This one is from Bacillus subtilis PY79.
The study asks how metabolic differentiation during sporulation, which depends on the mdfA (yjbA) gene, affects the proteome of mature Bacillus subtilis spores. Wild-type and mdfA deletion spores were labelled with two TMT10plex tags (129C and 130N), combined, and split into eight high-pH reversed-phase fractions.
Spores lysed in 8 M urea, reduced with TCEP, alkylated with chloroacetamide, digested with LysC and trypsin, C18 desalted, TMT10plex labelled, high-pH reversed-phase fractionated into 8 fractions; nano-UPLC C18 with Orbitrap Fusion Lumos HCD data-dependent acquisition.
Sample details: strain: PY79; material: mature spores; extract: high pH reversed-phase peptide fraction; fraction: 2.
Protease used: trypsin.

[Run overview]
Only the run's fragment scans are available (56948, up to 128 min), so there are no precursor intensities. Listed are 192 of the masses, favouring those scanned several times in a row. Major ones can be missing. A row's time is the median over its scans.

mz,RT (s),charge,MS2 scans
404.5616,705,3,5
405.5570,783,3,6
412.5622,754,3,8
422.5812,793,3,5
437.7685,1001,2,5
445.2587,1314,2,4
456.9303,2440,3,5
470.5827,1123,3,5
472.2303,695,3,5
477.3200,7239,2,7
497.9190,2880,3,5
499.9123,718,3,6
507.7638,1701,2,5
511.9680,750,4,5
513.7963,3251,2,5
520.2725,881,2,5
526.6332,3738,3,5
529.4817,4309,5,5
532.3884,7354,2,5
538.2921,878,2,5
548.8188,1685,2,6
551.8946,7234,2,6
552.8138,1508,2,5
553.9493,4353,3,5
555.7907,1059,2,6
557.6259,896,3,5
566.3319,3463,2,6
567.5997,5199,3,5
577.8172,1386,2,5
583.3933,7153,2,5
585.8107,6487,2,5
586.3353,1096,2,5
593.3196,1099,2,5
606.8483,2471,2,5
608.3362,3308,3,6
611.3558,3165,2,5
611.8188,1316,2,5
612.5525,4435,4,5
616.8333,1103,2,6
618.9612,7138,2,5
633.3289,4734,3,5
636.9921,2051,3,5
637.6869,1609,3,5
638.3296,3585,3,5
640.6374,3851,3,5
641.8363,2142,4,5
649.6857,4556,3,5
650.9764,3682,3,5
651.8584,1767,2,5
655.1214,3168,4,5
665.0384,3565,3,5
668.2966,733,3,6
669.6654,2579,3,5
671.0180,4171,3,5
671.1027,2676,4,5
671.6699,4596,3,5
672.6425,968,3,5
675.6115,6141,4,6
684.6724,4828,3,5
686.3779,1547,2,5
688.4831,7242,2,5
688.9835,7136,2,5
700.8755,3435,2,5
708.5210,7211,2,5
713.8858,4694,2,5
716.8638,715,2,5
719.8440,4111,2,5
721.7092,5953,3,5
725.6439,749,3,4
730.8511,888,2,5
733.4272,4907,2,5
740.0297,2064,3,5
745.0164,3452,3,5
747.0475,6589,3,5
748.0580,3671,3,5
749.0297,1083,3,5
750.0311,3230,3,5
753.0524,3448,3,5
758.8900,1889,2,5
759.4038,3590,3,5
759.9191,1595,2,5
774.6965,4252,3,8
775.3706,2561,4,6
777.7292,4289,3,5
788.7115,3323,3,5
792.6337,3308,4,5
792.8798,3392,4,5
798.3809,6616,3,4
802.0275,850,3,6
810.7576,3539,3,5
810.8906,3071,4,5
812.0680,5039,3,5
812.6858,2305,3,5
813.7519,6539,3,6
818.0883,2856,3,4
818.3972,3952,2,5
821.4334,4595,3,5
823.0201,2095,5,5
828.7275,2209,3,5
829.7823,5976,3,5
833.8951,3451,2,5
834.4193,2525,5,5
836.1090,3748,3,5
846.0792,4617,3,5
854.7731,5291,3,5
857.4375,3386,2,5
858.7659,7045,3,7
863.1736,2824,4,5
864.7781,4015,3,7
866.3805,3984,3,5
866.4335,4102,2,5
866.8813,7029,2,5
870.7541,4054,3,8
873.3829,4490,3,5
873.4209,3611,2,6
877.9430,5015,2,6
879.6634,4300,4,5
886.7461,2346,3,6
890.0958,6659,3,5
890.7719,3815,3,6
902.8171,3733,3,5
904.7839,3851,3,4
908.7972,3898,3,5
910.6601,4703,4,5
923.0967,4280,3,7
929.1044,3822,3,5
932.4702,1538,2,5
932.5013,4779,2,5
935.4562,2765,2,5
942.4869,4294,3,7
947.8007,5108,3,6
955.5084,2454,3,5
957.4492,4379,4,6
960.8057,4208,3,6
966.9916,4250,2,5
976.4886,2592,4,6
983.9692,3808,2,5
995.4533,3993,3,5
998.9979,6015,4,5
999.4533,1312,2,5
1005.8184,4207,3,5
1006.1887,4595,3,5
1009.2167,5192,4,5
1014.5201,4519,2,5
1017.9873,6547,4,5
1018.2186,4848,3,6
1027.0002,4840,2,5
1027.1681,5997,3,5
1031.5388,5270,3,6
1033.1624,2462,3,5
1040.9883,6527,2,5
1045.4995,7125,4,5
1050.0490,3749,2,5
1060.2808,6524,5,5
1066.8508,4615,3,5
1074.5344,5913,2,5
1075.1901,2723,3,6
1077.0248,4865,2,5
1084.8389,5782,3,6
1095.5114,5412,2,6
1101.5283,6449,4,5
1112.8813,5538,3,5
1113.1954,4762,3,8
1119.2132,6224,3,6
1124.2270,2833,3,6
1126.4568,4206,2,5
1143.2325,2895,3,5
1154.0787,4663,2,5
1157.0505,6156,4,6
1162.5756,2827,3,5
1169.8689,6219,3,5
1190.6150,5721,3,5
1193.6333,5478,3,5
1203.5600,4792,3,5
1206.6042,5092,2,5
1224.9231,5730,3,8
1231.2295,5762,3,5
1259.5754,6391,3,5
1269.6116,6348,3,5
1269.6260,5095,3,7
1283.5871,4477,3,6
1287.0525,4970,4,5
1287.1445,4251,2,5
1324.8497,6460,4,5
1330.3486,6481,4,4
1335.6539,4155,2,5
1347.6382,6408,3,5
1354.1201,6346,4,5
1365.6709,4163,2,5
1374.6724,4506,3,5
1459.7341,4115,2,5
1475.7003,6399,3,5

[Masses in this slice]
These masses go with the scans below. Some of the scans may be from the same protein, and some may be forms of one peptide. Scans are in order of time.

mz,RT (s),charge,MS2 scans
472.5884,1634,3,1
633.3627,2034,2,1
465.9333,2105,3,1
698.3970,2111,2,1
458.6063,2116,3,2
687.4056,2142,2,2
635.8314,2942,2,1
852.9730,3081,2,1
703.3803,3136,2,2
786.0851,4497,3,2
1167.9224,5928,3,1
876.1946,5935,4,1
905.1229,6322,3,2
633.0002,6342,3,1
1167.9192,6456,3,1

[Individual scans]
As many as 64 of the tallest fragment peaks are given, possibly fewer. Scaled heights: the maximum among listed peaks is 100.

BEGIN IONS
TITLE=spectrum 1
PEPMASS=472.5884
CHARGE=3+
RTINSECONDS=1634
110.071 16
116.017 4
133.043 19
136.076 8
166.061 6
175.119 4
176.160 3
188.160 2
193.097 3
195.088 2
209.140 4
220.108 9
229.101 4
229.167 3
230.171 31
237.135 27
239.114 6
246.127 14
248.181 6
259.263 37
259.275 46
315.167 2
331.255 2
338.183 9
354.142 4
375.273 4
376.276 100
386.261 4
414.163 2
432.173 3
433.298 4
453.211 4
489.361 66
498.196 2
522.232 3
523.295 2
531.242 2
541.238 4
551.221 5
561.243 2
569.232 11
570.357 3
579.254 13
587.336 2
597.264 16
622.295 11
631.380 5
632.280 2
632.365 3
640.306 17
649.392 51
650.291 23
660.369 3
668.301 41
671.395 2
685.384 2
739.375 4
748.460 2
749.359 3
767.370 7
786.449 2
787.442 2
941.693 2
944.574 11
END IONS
Ranking:
* VHTDSGAVC[Carbamidomethyl]LK[TMT6plex] (0.99)
Interpreted peaks:
110.071 → imm. H
133.043 → imm. C(cam)
209.140 → a2
230.171 → cleaved tag
237.135 → b2
239.114 → internal-HT
315.167 → internal-SGAV
338.183 → b3
354.142 → internal-HTD
376.276 → y1
453.211 → b4
489.361 → y2
522.232 → b5-H2O
579.254 → b6-H2O
597.264 → b6
631.380 → y3-H2O
632.365 → y3-NH3
640.306 → a7
649.392 → y3
650.291 → b7-H2O
668.301 → b7
739.375 → a8
748.460 → y4
749.359 → b8-H2O
767.370 → b8

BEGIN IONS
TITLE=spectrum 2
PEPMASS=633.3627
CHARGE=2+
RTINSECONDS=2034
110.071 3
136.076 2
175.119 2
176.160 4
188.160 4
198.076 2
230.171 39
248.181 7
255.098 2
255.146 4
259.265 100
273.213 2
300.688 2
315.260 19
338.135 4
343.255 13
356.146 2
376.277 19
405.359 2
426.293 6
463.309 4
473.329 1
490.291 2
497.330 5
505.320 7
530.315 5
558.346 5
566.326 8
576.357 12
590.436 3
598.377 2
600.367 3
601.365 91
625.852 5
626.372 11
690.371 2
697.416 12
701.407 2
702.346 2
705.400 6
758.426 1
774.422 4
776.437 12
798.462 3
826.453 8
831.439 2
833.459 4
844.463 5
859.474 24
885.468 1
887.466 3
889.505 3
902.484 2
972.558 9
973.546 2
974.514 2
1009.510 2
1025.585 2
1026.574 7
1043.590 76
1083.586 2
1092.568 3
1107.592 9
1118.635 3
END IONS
Ranking:
* [TMT6plex]-LM[Oxidation]AEAEK[TMT6plex] (0.99)
Interpreted peaks:
230.171 → cleaved tag
315.260 → a1
343.255 → b1
376.277 → y1
426.293 → b2-CH4SO
490.291 → b2
497.330 → b3-CH4SO
505.320 → y2
558.346 → y3-H2O
576.357 → y3
601.365 → prec-CH4SO²⁺
626.372 → b4-CH4SO
690.371 → b4
705.400 → y4
758.426 → y5-H2O
776.437 → y5
826.453 → b6-CH4SO
859.474 → y6-CH4SO

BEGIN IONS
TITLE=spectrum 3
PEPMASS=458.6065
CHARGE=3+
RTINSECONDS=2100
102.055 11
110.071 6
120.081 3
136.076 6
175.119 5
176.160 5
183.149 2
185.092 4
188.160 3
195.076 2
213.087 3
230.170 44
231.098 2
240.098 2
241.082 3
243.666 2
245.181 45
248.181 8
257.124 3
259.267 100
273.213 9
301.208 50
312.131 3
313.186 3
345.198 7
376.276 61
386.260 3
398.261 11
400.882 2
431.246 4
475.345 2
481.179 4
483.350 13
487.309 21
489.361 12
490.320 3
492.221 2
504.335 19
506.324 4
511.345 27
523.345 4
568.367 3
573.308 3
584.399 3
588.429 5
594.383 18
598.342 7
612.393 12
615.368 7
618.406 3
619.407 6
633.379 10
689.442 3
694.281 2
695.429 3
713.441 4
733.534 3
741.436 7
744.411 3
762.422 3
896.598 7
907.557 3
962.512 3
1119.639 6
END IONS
Ranking:
* [TMT6plex]-APLTEEQK[TMT6plex] (0.99)
Interpreted peaks:
102.055 → imm. E
213.087 → internal-TE-H2O
230.170 → cleaved tag
231.098 → internal-TE
273.213 → a1
301.208 → b1
376.276 → y1
398.261 → b2
483.350 → a3
487.309 → y2-NH3
504.335 → y2
511.345 → b3
584.399 → a4
594.383 → b4-H2O
612.393 → b4
615.368 → y3-H2O
633.379 → y3
713.441 → a5
741.436 → b5
744.411 → y4-H2O
762.422 → y4

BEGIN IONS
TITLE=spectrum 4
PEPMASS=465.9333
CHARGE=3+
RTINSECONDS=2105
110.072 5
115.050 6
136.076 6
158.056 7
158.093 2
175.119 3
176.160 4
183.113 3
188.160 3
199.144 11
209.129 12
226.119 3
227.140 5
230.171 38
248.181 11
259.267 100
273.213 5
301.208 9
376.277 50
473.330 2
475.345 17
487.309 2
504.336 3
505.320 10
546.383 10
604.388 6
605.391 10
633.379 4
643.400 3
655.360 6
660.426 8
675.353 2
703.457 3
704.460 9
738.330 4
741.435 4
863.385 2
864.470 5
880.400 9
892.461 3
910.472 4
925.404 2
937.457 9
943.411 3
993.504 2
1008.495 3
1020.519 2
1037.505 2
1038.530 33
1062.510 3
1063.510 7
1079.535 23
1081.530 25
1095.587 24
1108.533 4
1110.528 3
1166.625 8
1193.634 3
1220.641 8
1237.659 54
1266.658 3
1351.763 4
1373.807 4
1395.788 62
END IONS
Against scan 3, this peptide measures about 21.98 Da heavier. The peaks in common include that scan's b1, b5, y1 and y2. Shifted by that mass: that scan's y3 to 655.360.
Ranking:
* [TMT6plex]-APLTEEQK[TMT6plex], carrying a sodium ion in place of a proton (+21.982 Da) at an undetermined site (0.90)
Interpreted peaks:
230.171 → cleaved tag
273.213 → a1
301.208 → b1
376.277 → y1
487.309 → y2-NH3
504.336 → y2
655.360 → y3
741.435 → b5
864.470 → a6
892.461 → b6
1020.519 → b7
1095.587 → y7
1395.788 → prec

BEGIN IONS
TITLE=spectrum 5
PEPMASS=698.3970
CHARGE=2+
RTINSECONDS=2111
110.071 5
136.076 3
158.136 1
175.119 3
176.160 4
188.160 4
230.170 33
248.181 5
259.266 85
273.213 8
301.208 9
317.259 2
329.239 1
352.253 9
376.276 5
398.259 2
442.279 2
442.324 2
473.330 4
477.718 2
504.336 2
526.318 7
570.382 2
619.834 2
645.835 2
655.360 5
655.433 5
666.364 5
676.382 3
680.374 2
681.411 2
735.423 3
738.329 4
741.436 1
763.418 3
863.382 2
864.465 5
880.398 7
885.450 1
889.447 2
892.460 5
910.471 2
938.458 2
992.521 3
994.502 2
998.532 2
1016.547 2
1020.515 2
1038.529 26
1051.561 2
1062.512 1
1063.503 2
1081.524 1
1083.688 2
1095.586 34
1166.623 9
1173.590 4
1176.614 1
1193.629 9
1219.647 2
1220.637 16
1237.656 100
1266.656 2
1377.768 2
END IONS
The same neutral mass as scan 4, in a different charge state and at about the same time. The peaks in common include scan 4's b1, b5, b6, b7, y1, y2, y3 and y7.
Ranking:
* [TMT6plex]-APLTEEQK[TMT6plex] with a sodium ion in place of a proton (+21.982 Da); the site is not settled (0.90)
Interpreted peaks:
230.170 → cleaved tag
273.213 → a1
301.208 → b1
376.276 → y1
398.259 → b2
504.336 → y2
655.360 → y3
741.436 → b5
864.465 → a6
885.450 → y5
892.460 → b6
992.521 → a7
998.532 → y6
1020.515 → b7
1095.586 → y7

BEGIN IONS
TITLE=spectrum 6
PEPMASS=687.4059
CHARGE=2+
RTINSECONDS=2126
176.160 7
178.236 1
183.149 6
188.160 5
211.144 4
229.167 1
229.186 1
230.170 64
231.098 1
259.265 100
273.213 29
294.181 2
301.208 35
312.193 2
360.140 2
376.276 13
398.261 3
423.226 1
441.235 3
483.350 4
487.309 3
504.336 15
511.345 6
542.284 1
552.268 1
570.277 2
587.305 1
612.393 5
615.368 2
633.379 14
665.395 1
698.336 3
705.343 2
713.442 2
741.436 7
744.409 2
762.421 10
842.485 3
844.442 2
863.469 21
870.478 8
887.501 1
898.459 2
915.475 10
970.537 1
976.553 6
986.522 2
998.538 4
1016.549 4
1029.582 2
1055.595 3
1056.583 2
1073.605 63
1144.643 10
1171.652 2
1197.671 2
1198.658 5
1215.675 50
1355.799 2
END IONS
The same neutral mass as scan 3, in a different charge state and at about the same time. Recurring here: that scan's b2, b3, b4, b5, y1, y2, y3 and y4.
Ranking:
* [TMT6plex]-APLTEEQK[TMT6plex] (0.99)
Interpreted peaks:
183.149 → internal-PL-CO
211.144 → internal-PL
230.170 → cleaved tag
231.098 → internal-TE
273.213 → a1
294.181 → internal-PLT-H2O
301.208 → b1
312.193 → internal-PLT
360.140 → internal-TEE
376.276 → y1
398.261 → b2
441.235 → internal-PLTE
483.350 → a3
487.309 → y2-NH3
504.336 → y2
511.345 → b3
570.277 → internal-PLTEE
612.393 → b4
615.368 → y3-H2O
633.379 → y3
698.336 → internal-PLTEEQ
713.442 → a5
741.436 → b5
744.409 → y4-H2O
762.421 → y4
842.485 → a6
863.469 → y5
870.478 → b6
970.537 → a7
976.553 → y6
998.538 → b7
1055.595 → y7-H2O
1056.583 → y7-NH3
1073.605 → y7

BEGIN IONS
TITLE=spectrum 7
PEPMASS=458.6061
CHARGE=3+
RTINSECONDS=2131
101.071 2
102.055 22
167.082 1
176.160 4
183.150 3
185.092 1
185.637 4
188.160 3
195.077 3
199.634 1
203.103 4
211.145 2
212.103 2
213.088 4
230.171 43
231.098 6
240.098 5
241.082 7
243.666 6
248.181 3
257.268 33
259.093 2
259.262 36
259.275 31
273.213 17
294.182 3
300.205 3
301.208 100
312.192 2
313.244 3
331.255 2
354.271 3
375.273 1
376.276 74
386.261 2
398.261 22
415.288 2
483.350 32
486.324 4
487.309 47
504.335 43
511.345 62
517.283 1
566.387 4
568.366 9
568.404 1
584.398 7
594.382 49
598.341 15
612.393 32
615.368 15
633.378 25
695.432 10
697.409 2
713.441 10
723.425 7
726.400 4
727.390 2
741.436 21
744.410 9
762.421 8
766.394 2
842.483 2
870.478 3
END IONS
Same neutral mass as scan 6, in a different charge state and at about the same time. The peaks in common include scan 6's b3, b4, b5, b6, y1, y2, y3 and y4.
Ranking:
* [TMT6plex]-APLTEEQK[TMT6plex] (0.99)
Interpreted peaks:
101.071 → imm. Q
102.055 → imm. E
183.150 → internal-PL-CO
203.103 → internal-TE-CO
211.145 → internal-PL
213.088 → internal-TE-H2O
230.171 → cleaved tag
231.098 → internal-TE
241.082 → internal-EE-H2O
259.093 → internal-EE
273.213 → a1
294.182 → internal-PLT-H2O
301.208 → b1
312.192 → internal-PLT
376.276 → y1
398.261 → b2
483.350 → a3
486.324 → y2-H2O
487.309 → y2-NH3
504.335 → y2
511.345 → b3
584.398 → a4
594.382 → b4-H2O
612.393 → b4
615.368 → y3-H2O
633.378 → y3
713.441 → a5
723.425 → b5-H2O
741.436 → b5
744.410 → y4-H2O
762.421 → y4
842.483 → a6
870.478 → b6

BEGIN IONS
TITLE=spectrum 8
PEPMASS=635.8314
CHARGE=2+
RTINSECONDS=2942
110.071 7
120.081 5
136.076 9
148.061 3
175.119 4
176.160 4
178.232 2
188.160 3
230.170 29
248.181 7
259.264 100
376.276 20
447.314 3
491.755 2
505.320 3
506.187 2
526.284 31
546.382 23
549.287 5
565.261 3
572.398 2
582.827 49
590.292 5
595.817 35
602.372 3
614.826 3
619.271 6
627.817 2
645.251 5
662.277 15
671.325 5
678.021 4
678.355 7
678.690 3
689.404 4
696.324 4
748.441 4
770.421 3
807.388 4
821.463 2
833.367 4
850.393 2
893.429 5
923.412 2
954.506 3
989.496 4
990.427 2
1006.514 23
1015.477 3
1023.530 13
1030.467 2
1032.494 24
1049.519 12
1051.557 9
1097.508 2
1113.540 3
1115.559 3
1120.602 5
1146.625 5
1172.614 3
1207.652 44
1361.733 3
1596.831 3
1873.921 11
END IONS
Ranking: unassigned

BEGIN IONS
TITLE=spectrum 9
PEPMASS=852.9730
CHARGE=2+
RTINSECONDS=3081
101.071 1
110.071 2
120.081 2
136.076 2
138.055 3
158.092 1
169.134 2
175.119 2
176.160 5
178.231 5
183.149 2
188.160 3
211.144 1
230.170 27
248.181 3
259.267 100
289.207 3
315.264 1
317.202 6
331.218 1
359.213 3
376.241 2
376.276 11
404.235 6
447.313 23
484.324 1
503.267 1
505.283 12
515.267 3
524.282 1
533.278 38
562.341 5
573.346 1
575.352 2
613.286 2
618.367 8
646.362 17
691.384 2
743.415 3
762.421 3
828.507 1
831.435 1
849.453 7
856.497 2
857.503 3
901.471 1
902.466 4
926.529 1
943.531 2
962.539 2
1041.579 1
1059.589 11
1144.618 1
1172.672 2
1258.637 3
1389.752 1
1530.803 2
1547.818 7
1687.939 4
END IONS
Ranking:
* [TMT6plex]-SSELPLSAEDAK[TMT6plex] (0.99)
Interpreted peaks:
183.149 → internal-LP-CO
211.144 → internal-LP
230.170 → cleaved tag
289.207 → a1
317.202 → b1
376.241 → a2
376.276 → y1
404.235 → b2
447.313 → y2
505.283 → a3
515.267 → b3-H2O
533.278 → b3
562.341 → y3
613.286 → internal-PLSAED
618.367 → a4
646.362 → b4
691.384 → y4
743.415 → b5
762.421 → y5
828.507 → a6
831.435 → y6-H2O
849.453 → y6
856.497 → b6
943.531 → b7
962.539 → y7
1041.579 → y8-H2O
1059.589 → y8
1172.672 → y9
1258.637 → b10

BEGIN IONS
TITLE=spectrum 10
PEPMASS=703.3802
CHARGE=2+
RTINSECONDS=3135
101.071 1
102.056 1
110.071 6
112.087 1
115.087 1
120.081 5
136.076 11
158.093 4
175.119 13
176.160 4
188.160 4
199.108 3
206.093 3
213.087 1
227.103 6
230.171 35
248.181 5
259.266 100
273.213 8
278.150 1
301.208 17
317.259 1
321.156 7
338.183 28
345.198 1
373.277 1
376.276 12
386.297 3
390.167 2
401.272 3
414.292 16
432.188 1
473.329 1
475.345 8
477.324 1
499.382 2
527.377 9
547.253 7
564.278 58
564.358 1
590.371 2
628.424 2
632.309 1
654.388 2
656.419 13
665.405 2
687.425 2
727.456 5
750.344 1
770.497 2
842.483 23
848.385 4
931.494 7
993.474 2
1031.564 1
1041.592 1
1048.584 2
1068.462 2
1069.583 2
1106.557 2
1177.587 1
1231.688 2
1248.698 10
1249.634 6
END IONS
Ranking:
* [TMT6plex]-ALLEADPEYR (0.99)
Interpreted peaks:
102.056 → imm. E
112.087 → imm. R-NH3
136.076 → imm. Y
158.093 → y1-NH3
175.119 → y1
199.108 → internal-PE-CO
213.087 → internal-DP
227.103 → internal-PE
230.171 → cleaved tag
273.213 → a1
301.208 → b1
321.156 → y2-NH3
338.183 → y2
386.297 → a2
390.167 → internal-PEY
414.292 → b2
499.382 → a3
527.377 → b3
547.253 → y4-NH3
564.278 → y4
628.424 → a4
656.419 → b4
727.456 → b5
750.344 → y6
842.483 → b6
Another precursor seems to contribute: [TMT6plex]-DASESEYGFQVTSTK[TMT6plex] (3+, m/z 703.03): y1 376.276, y2 477.324, y3 564.358, b4 632.309, y4 665.405, b6 848.385

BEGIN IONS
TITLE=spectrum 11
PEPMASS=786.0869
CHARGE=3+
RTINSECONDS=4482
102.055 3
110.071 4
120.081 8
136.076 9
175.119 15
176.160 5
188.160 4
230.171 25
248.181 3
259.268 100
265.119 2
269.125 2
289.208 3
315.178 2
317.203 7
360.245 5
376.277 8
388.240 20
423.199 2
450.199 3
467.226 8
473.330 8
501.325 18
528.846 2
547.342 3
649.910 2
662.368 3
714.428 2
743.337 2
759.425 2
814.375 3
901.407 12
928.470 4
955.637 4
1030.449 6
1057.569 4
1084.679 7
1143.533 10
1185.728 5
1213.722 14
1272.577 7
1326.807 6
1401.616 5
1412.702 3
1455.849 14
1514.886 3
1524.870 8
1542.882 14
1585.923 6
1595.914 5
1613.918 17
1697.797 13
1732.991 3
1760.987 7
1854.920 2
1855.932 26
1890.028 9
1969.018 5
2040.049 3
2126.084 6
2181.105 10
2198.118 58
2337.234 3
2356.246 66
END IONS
Ranking:
* [TMT6plex]-SALPK[TMT6plex]EELESAFEYER (0.99)
Interpreted peaks:
102.055 → imm. E
120.081 → imm. F
136.076 → imm. Y
175.119 → y1
230.171 → cleaved tag
289.208 → a1
317.203 → b1
360.245 → a2
388.240 → b2
450.199 → y3-NH3
467.226 → y3
473.330 → a3
501.325 → b3
743.337 → y5
814.375 → y6
901.407 → y7
928.470 → y13²⁺
955.637 → b5
1030.449 → y8
1084.679 → b6
1143.533 → y9
1185.728 → a7
1213.722 → b7
1272.577 → y10
1326.807 → b8
1401.616 → y11
1455.849 → b9
1514.886 → a10
1524.870 → b10-H2O
1542.882 → b10
1585.923 → a11
1595.914 → b11-H2O
1613.918 → b11
1732.991 → a12
1760.987 → b12
1855.932 → y13
1890.028 → b13
1969.018 → y14
2040.049 → y15
2356.246 → prec

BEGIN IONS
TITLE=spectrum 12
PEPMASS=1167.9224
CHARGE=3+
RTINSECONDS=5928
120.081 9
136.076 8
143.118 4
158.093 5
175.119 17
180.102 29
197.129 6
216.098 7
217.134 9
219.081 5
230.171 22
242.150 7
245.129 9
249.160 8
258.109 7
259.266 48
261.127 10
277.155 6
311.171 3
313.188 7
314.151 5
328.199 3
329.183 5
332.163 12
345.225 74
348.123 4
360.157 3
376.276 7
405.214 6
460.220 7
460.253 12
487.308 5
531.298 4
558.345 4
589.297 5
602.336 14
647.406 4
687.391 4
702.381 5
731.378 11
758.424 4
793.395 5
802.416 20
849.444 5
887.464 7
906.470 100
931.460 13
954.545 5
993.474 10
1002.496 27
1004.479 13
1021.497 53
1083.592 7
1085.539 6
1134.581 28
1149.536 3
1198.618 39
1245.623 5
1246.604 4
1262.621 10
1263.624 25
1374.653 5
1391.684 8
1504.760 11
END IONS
Ranking:
* LM[Oxidation]AEAEK[TMT6plex]EDPFSQLYLQEIDGFIEDGLR (0.99)
Interpreted peaks:
120.081 → imm. F
136.076 → imm. Y
158.093 → y1-NH3
175.119 → y1
197.129 → b2-CH4SO
216.098 → internal-SQ
217.134 → internal-PF-CO
219.081 → internal-M[Oxidation]A
230.171 → cleaved tag
242.150 → internal-QL
245.129 → internal-PF
249.160 → internal-LY-CO
258.109 → internal-QE
261.127 → b2
277.155 → internal-LY
311.171 → internal-SQL-H2O
314.151 → b3-H2O
328.199 → y3-NH3
329.183 → internal-SQL
332.163 → b3
345.225 → y3
348.123 → internal-M[Oxidation]AE
360.157 → internal-DPF
405.214 → internal-QLY
460.220 → internal-PFSQ
460.253 → y4
487.308 → internal-EK[TMT6plex]
558.345 → internal-AEK[TMT6plex]
589.297 → y5
602.336 → internal-K[TMT6plex]ED
687.391 → internal-EAEK[TMT6plex]
702.381 → y6
731.378 → internal-EK[TMT6plex]ED
849.444 → y7
906.470 → y8
954.545 → b7-CH4SO
1004.479 → y9-NH3
1021.497 → y9
1083.592 → b8-CH4SO
1134.581 → y10
1198.618 → b9-CH4SO
1245.623 → y11-H2O
1246.604 → y11-NH3
1262.621 → b9
1263.624 → y11
1374.653 → y12-NH3
1391.684 → y12
1504.760 → y13

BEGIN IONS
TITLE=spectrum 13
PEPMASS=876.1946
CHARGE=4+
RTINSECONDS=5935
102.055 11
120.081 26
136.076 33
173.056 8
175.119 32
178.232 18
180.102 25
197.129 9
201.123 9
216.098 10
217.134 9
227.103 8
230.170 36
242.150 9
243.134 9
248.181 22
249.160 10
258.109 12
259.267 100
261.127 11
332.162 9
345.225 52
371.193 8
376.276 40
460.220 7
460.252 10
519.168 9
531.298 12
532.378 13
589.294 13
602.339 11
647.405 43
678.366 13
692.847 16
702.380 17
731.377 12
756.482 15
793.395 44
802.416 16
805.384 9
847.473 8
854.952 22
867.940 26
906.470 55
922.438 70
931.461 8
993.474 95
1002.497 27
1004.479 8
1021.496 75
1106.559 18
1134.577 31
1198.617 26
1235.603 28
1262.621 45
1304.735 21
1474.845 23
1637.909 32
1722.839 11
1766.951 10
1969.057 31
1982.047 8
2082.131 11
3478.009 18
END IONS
The same neutral mass as scan 12, in a different charge state and at about the same time. Recurring here: scan 12's y1, y3, y4, y5, y6, y8, y9 and y10.
Ranking:
* LM[Oxidation]AEAEK[TMT6plex]EDPFSQLYLQEIDGFIEDGLR (0.90)
Interpreted peaks:
102.055 → imm. E
120.081 → imm. F
136.076 → imm. Y
175.119 → y1
197.129 → b2-CH4SO
230.170 → cleaved tag
261.127 → b2
332.162 → b3
345.225 → y3
371.193 → internal-LQE
460.220 → internal-PFSQ
460.252 → y4
589.294 → y5
602.339 → internal-K[TMT6plex]ED
702.380 → y6
731.377 → internal-EK[TMT6plex]ED
793.395 → y25⁴⁺
906.470 → y8
1021.496 → y9
1134.577 → y10
1198.617 → b9-CH4SO
1262.621 → b9

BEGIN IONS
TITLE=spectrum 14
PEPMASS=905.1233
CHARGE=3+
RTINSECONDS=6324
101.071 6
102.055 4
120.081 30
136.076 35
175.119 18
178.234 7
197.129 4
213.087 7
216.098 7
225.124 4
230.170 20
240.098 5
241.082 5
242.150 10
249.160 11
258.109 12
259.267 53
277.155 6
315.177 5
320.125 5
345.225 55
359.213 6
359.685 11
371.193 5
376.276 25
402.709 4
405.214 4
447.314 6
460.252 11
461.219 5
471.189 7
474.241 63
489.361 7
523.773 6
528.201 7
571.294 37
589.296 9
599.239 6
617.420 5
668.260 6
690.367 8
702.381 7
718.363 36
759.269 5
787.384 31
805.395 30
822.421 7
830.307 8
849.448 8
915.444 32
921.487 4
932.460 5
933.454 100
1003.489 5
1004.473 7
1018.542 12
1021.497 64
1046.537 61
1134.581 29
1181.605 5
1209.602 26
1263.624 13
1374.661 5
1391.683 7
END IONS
Relative to scan 12, this peptide measures about 788.40 Da lighter. The peaks in common include scan 12's y4, y5, y6, y7, y9, y10, y11 and y12.
Ranking:
* [TMT6plex]-EDPFSQLYLQEIDGFIEDGLR (0.99)
Interpreted peaks:
101.071 → imm. Q
102.055 → imm. E
120.081 → imm. F
136.076 → imm. Y
175.119 → y1
213.087 → internal-DP
216.098 → internal-SQ
230.170 → cleaved tag
240.098 → internal-QE-H2O
242.150 → internal-QL
249.160 → internal-LY-CO
258.109 → internal-QE
277.155 → internal-LY
320.125 → internal-DGF
345.225 → y3
359.213 → b1
371.193 → internal-LQE
405.214 → internal-QLY
460.252 → y4
474.241 → b2
571.294 → b3
589.296 → y5
690.367 → a4
702.381 → y6
718.363 → b4
787.384 → b5-H2O
805.395 → b5
849.448 → y7
915.444 → b6-H2O
933.454 → b6
1003.489 → y9-H2O
1004.473 → y9-NH3
1018.542 → a7
1021.497 → y9
1046.537 → b7
1134.581 → y10
1181.605 → a8
1209.602 → b8
1263.624 → y11
1374.661 → y12-NH3
1391.683 → y12

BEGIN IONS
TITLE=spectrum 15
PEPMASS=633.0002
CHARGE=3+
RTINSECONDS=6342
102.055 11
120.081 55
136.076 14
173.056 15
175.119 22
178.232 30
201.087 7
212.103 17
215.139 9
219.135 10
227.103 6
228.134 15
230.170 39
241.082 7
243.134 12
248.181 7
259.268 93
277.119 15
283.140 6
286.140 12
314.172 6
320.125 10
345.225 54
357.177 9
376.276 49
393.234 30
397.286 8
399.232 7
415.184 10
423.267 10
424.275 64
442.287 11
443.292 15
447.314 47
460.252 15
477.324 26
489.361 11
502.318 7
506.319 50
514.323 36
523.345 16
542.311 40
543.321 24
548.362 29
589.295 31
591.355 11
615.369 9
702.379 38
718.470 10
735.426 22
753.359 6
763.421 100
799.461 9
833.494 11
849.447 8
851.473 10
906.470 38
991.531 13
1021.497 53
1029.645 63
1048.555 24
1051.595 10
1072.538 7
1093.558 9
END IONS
Compared with scan 14, this peptide measures about 816.37 Da lighter. Recurring here: that scan's y1, y3, y4, y5, y6, y7 and y9. Moved by the same mass: that scan's b8 to 393.234 (b1 here).
Ranking:
* [TMT6plex]-YLQEIDGFIEDGLR (0.99)
Interpreted peaks:
102.055 → imm. E
120.081 → imm. F
136.076 → imm. Y
175.119 → y1
230.170 → cleaved tag
286.140 → internal-IDG
320.125 → internal-DGF
345.225 → y3
393.234 → b1
415.184 → internal-EIDG
460.252 → y4
506.319 → b2
589.295 → y5
702.379 → y6
735.426 → a4
763.421 → b4
849.447 → y7
906.470 → y8
991.531 → b6
1021.497 → y9
1048.555 → b7

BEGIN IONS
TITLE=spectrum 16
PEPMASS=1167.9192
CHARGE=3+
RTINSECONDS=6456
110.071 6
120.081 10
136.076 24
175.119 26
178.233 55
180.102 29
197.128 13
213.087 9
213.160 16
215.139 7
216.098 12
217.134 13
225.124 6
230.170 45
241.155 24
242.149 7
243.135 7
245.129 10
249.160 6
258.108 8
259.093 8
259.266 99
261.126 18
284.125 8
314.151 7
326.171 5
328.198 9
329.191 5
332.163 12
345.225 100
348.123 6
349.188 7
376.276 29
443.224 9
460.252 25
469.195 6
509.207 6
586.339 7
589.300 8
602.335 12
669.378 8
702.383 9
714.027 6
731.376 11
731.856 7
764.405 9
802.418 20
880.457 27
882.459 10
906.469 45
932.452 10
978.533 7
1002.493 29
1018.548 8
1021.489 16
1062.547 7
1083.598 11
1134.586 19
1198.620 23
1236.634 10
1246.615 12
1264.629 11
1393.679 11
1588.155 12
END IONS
The same precursor as scan 12, but 9 min later. Recurring here: scan 12's y1, y3, y4, y5, y6, y8, y9 and y10.
Ranking:
* LM[Oxidation]AEAEK[TMT6plex]EDPFSQLYLQEIDGFIEDGLR (0.90)
Interpreted peaks:
120.081 → imm. F
136.076 → imm. Y
175.119 → y1
197.128 → b2-CH4SO
230.170 → cleaved tag
261.126 → b2
314.151 → b3-H2O
328.198 → y3-NH3
332.163 → b3
345.225 → y3
348.123 → internal-M[Oxidation]AE
443.224 → y4-NH3
460.252 → y4
589.300 → y5
602.335 → internal-K[TMT6plex]ED
702.383 → y6
731.376 → internal-EK[TMT6plex]ED
882.459 → y15-NH3²⁺
906.469 → y8
1018.548 → b7
1021.489 → y9
1134.586 → y10
1198.620 → b9-CH4SO
1246.615 → y11-NH3

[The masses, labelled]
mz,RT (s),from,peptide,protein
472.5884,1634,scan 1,VHTDSGAVC[Carbamidomethyl]LK[TMT6plex],cotI
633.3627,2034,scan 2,[TMT6plex]-LM[Oxidation]AEAEK[TMT6plex],cotI
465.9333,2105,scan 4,[TMT6plex]-APLTEEQK[TMT6plex] with a sodium ion in place of a proton (+21.982 Da); the site is not settled,cotI
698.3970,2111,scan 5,"[TMT6plex]-APLTEEQK[TMT6plex] plus a sodium ion in place of a proton (+21.982 Da), site not determined",cotI
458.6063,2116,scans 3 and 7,[TMT6plex]-APLTEEQK[TMT6plex],cotI
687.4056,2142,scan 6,[TMT6plex]-APLTEEQK[TMT6plex],cotI
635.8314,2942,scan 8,no label,-
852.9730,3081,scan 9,[TMT6plex]-SSELPLSAEDAK[TMT6plex],cotI
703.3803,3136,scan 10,[TMT6plex]-ALLEADPEYR,rpsI
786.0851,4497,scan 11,[TMT6plex]-SALPK[TMT6plex]EELESAFEYER,cotI
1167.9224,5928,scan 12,LM[Oxidation]AEAEK[TMT6plex]EDPFSQLYLQEIDGFIEDGLR,cotI
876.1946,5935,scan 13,LM[Oxidation]AEAEK[TMT6plex]EDPFSQLYLQEIDGFIEDGLR,cotI
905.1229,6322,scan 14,[TMT6plex]-EDPFSQLYLQEIDGFIEDGLR,cotI
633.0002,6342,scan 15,[TMT6plex]-YLQEIDGFIEDGLR,cotI
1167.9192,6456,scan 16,LM[Oxidation]AEAEK[TMT6plex]EDPFSQLYLQEIDGFIEDGLR,cotI

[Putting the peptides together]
- Scans 1, 2, 3, 4, 5, 6, 7, 9, 11, 12, 13, 14, 15 and 16: 8 peptides of Spore coat protein I (cotI, O34656). These scans cover residues 17-28, 62-72, 185-212, 300-307 and 332-347 of its 357 residues.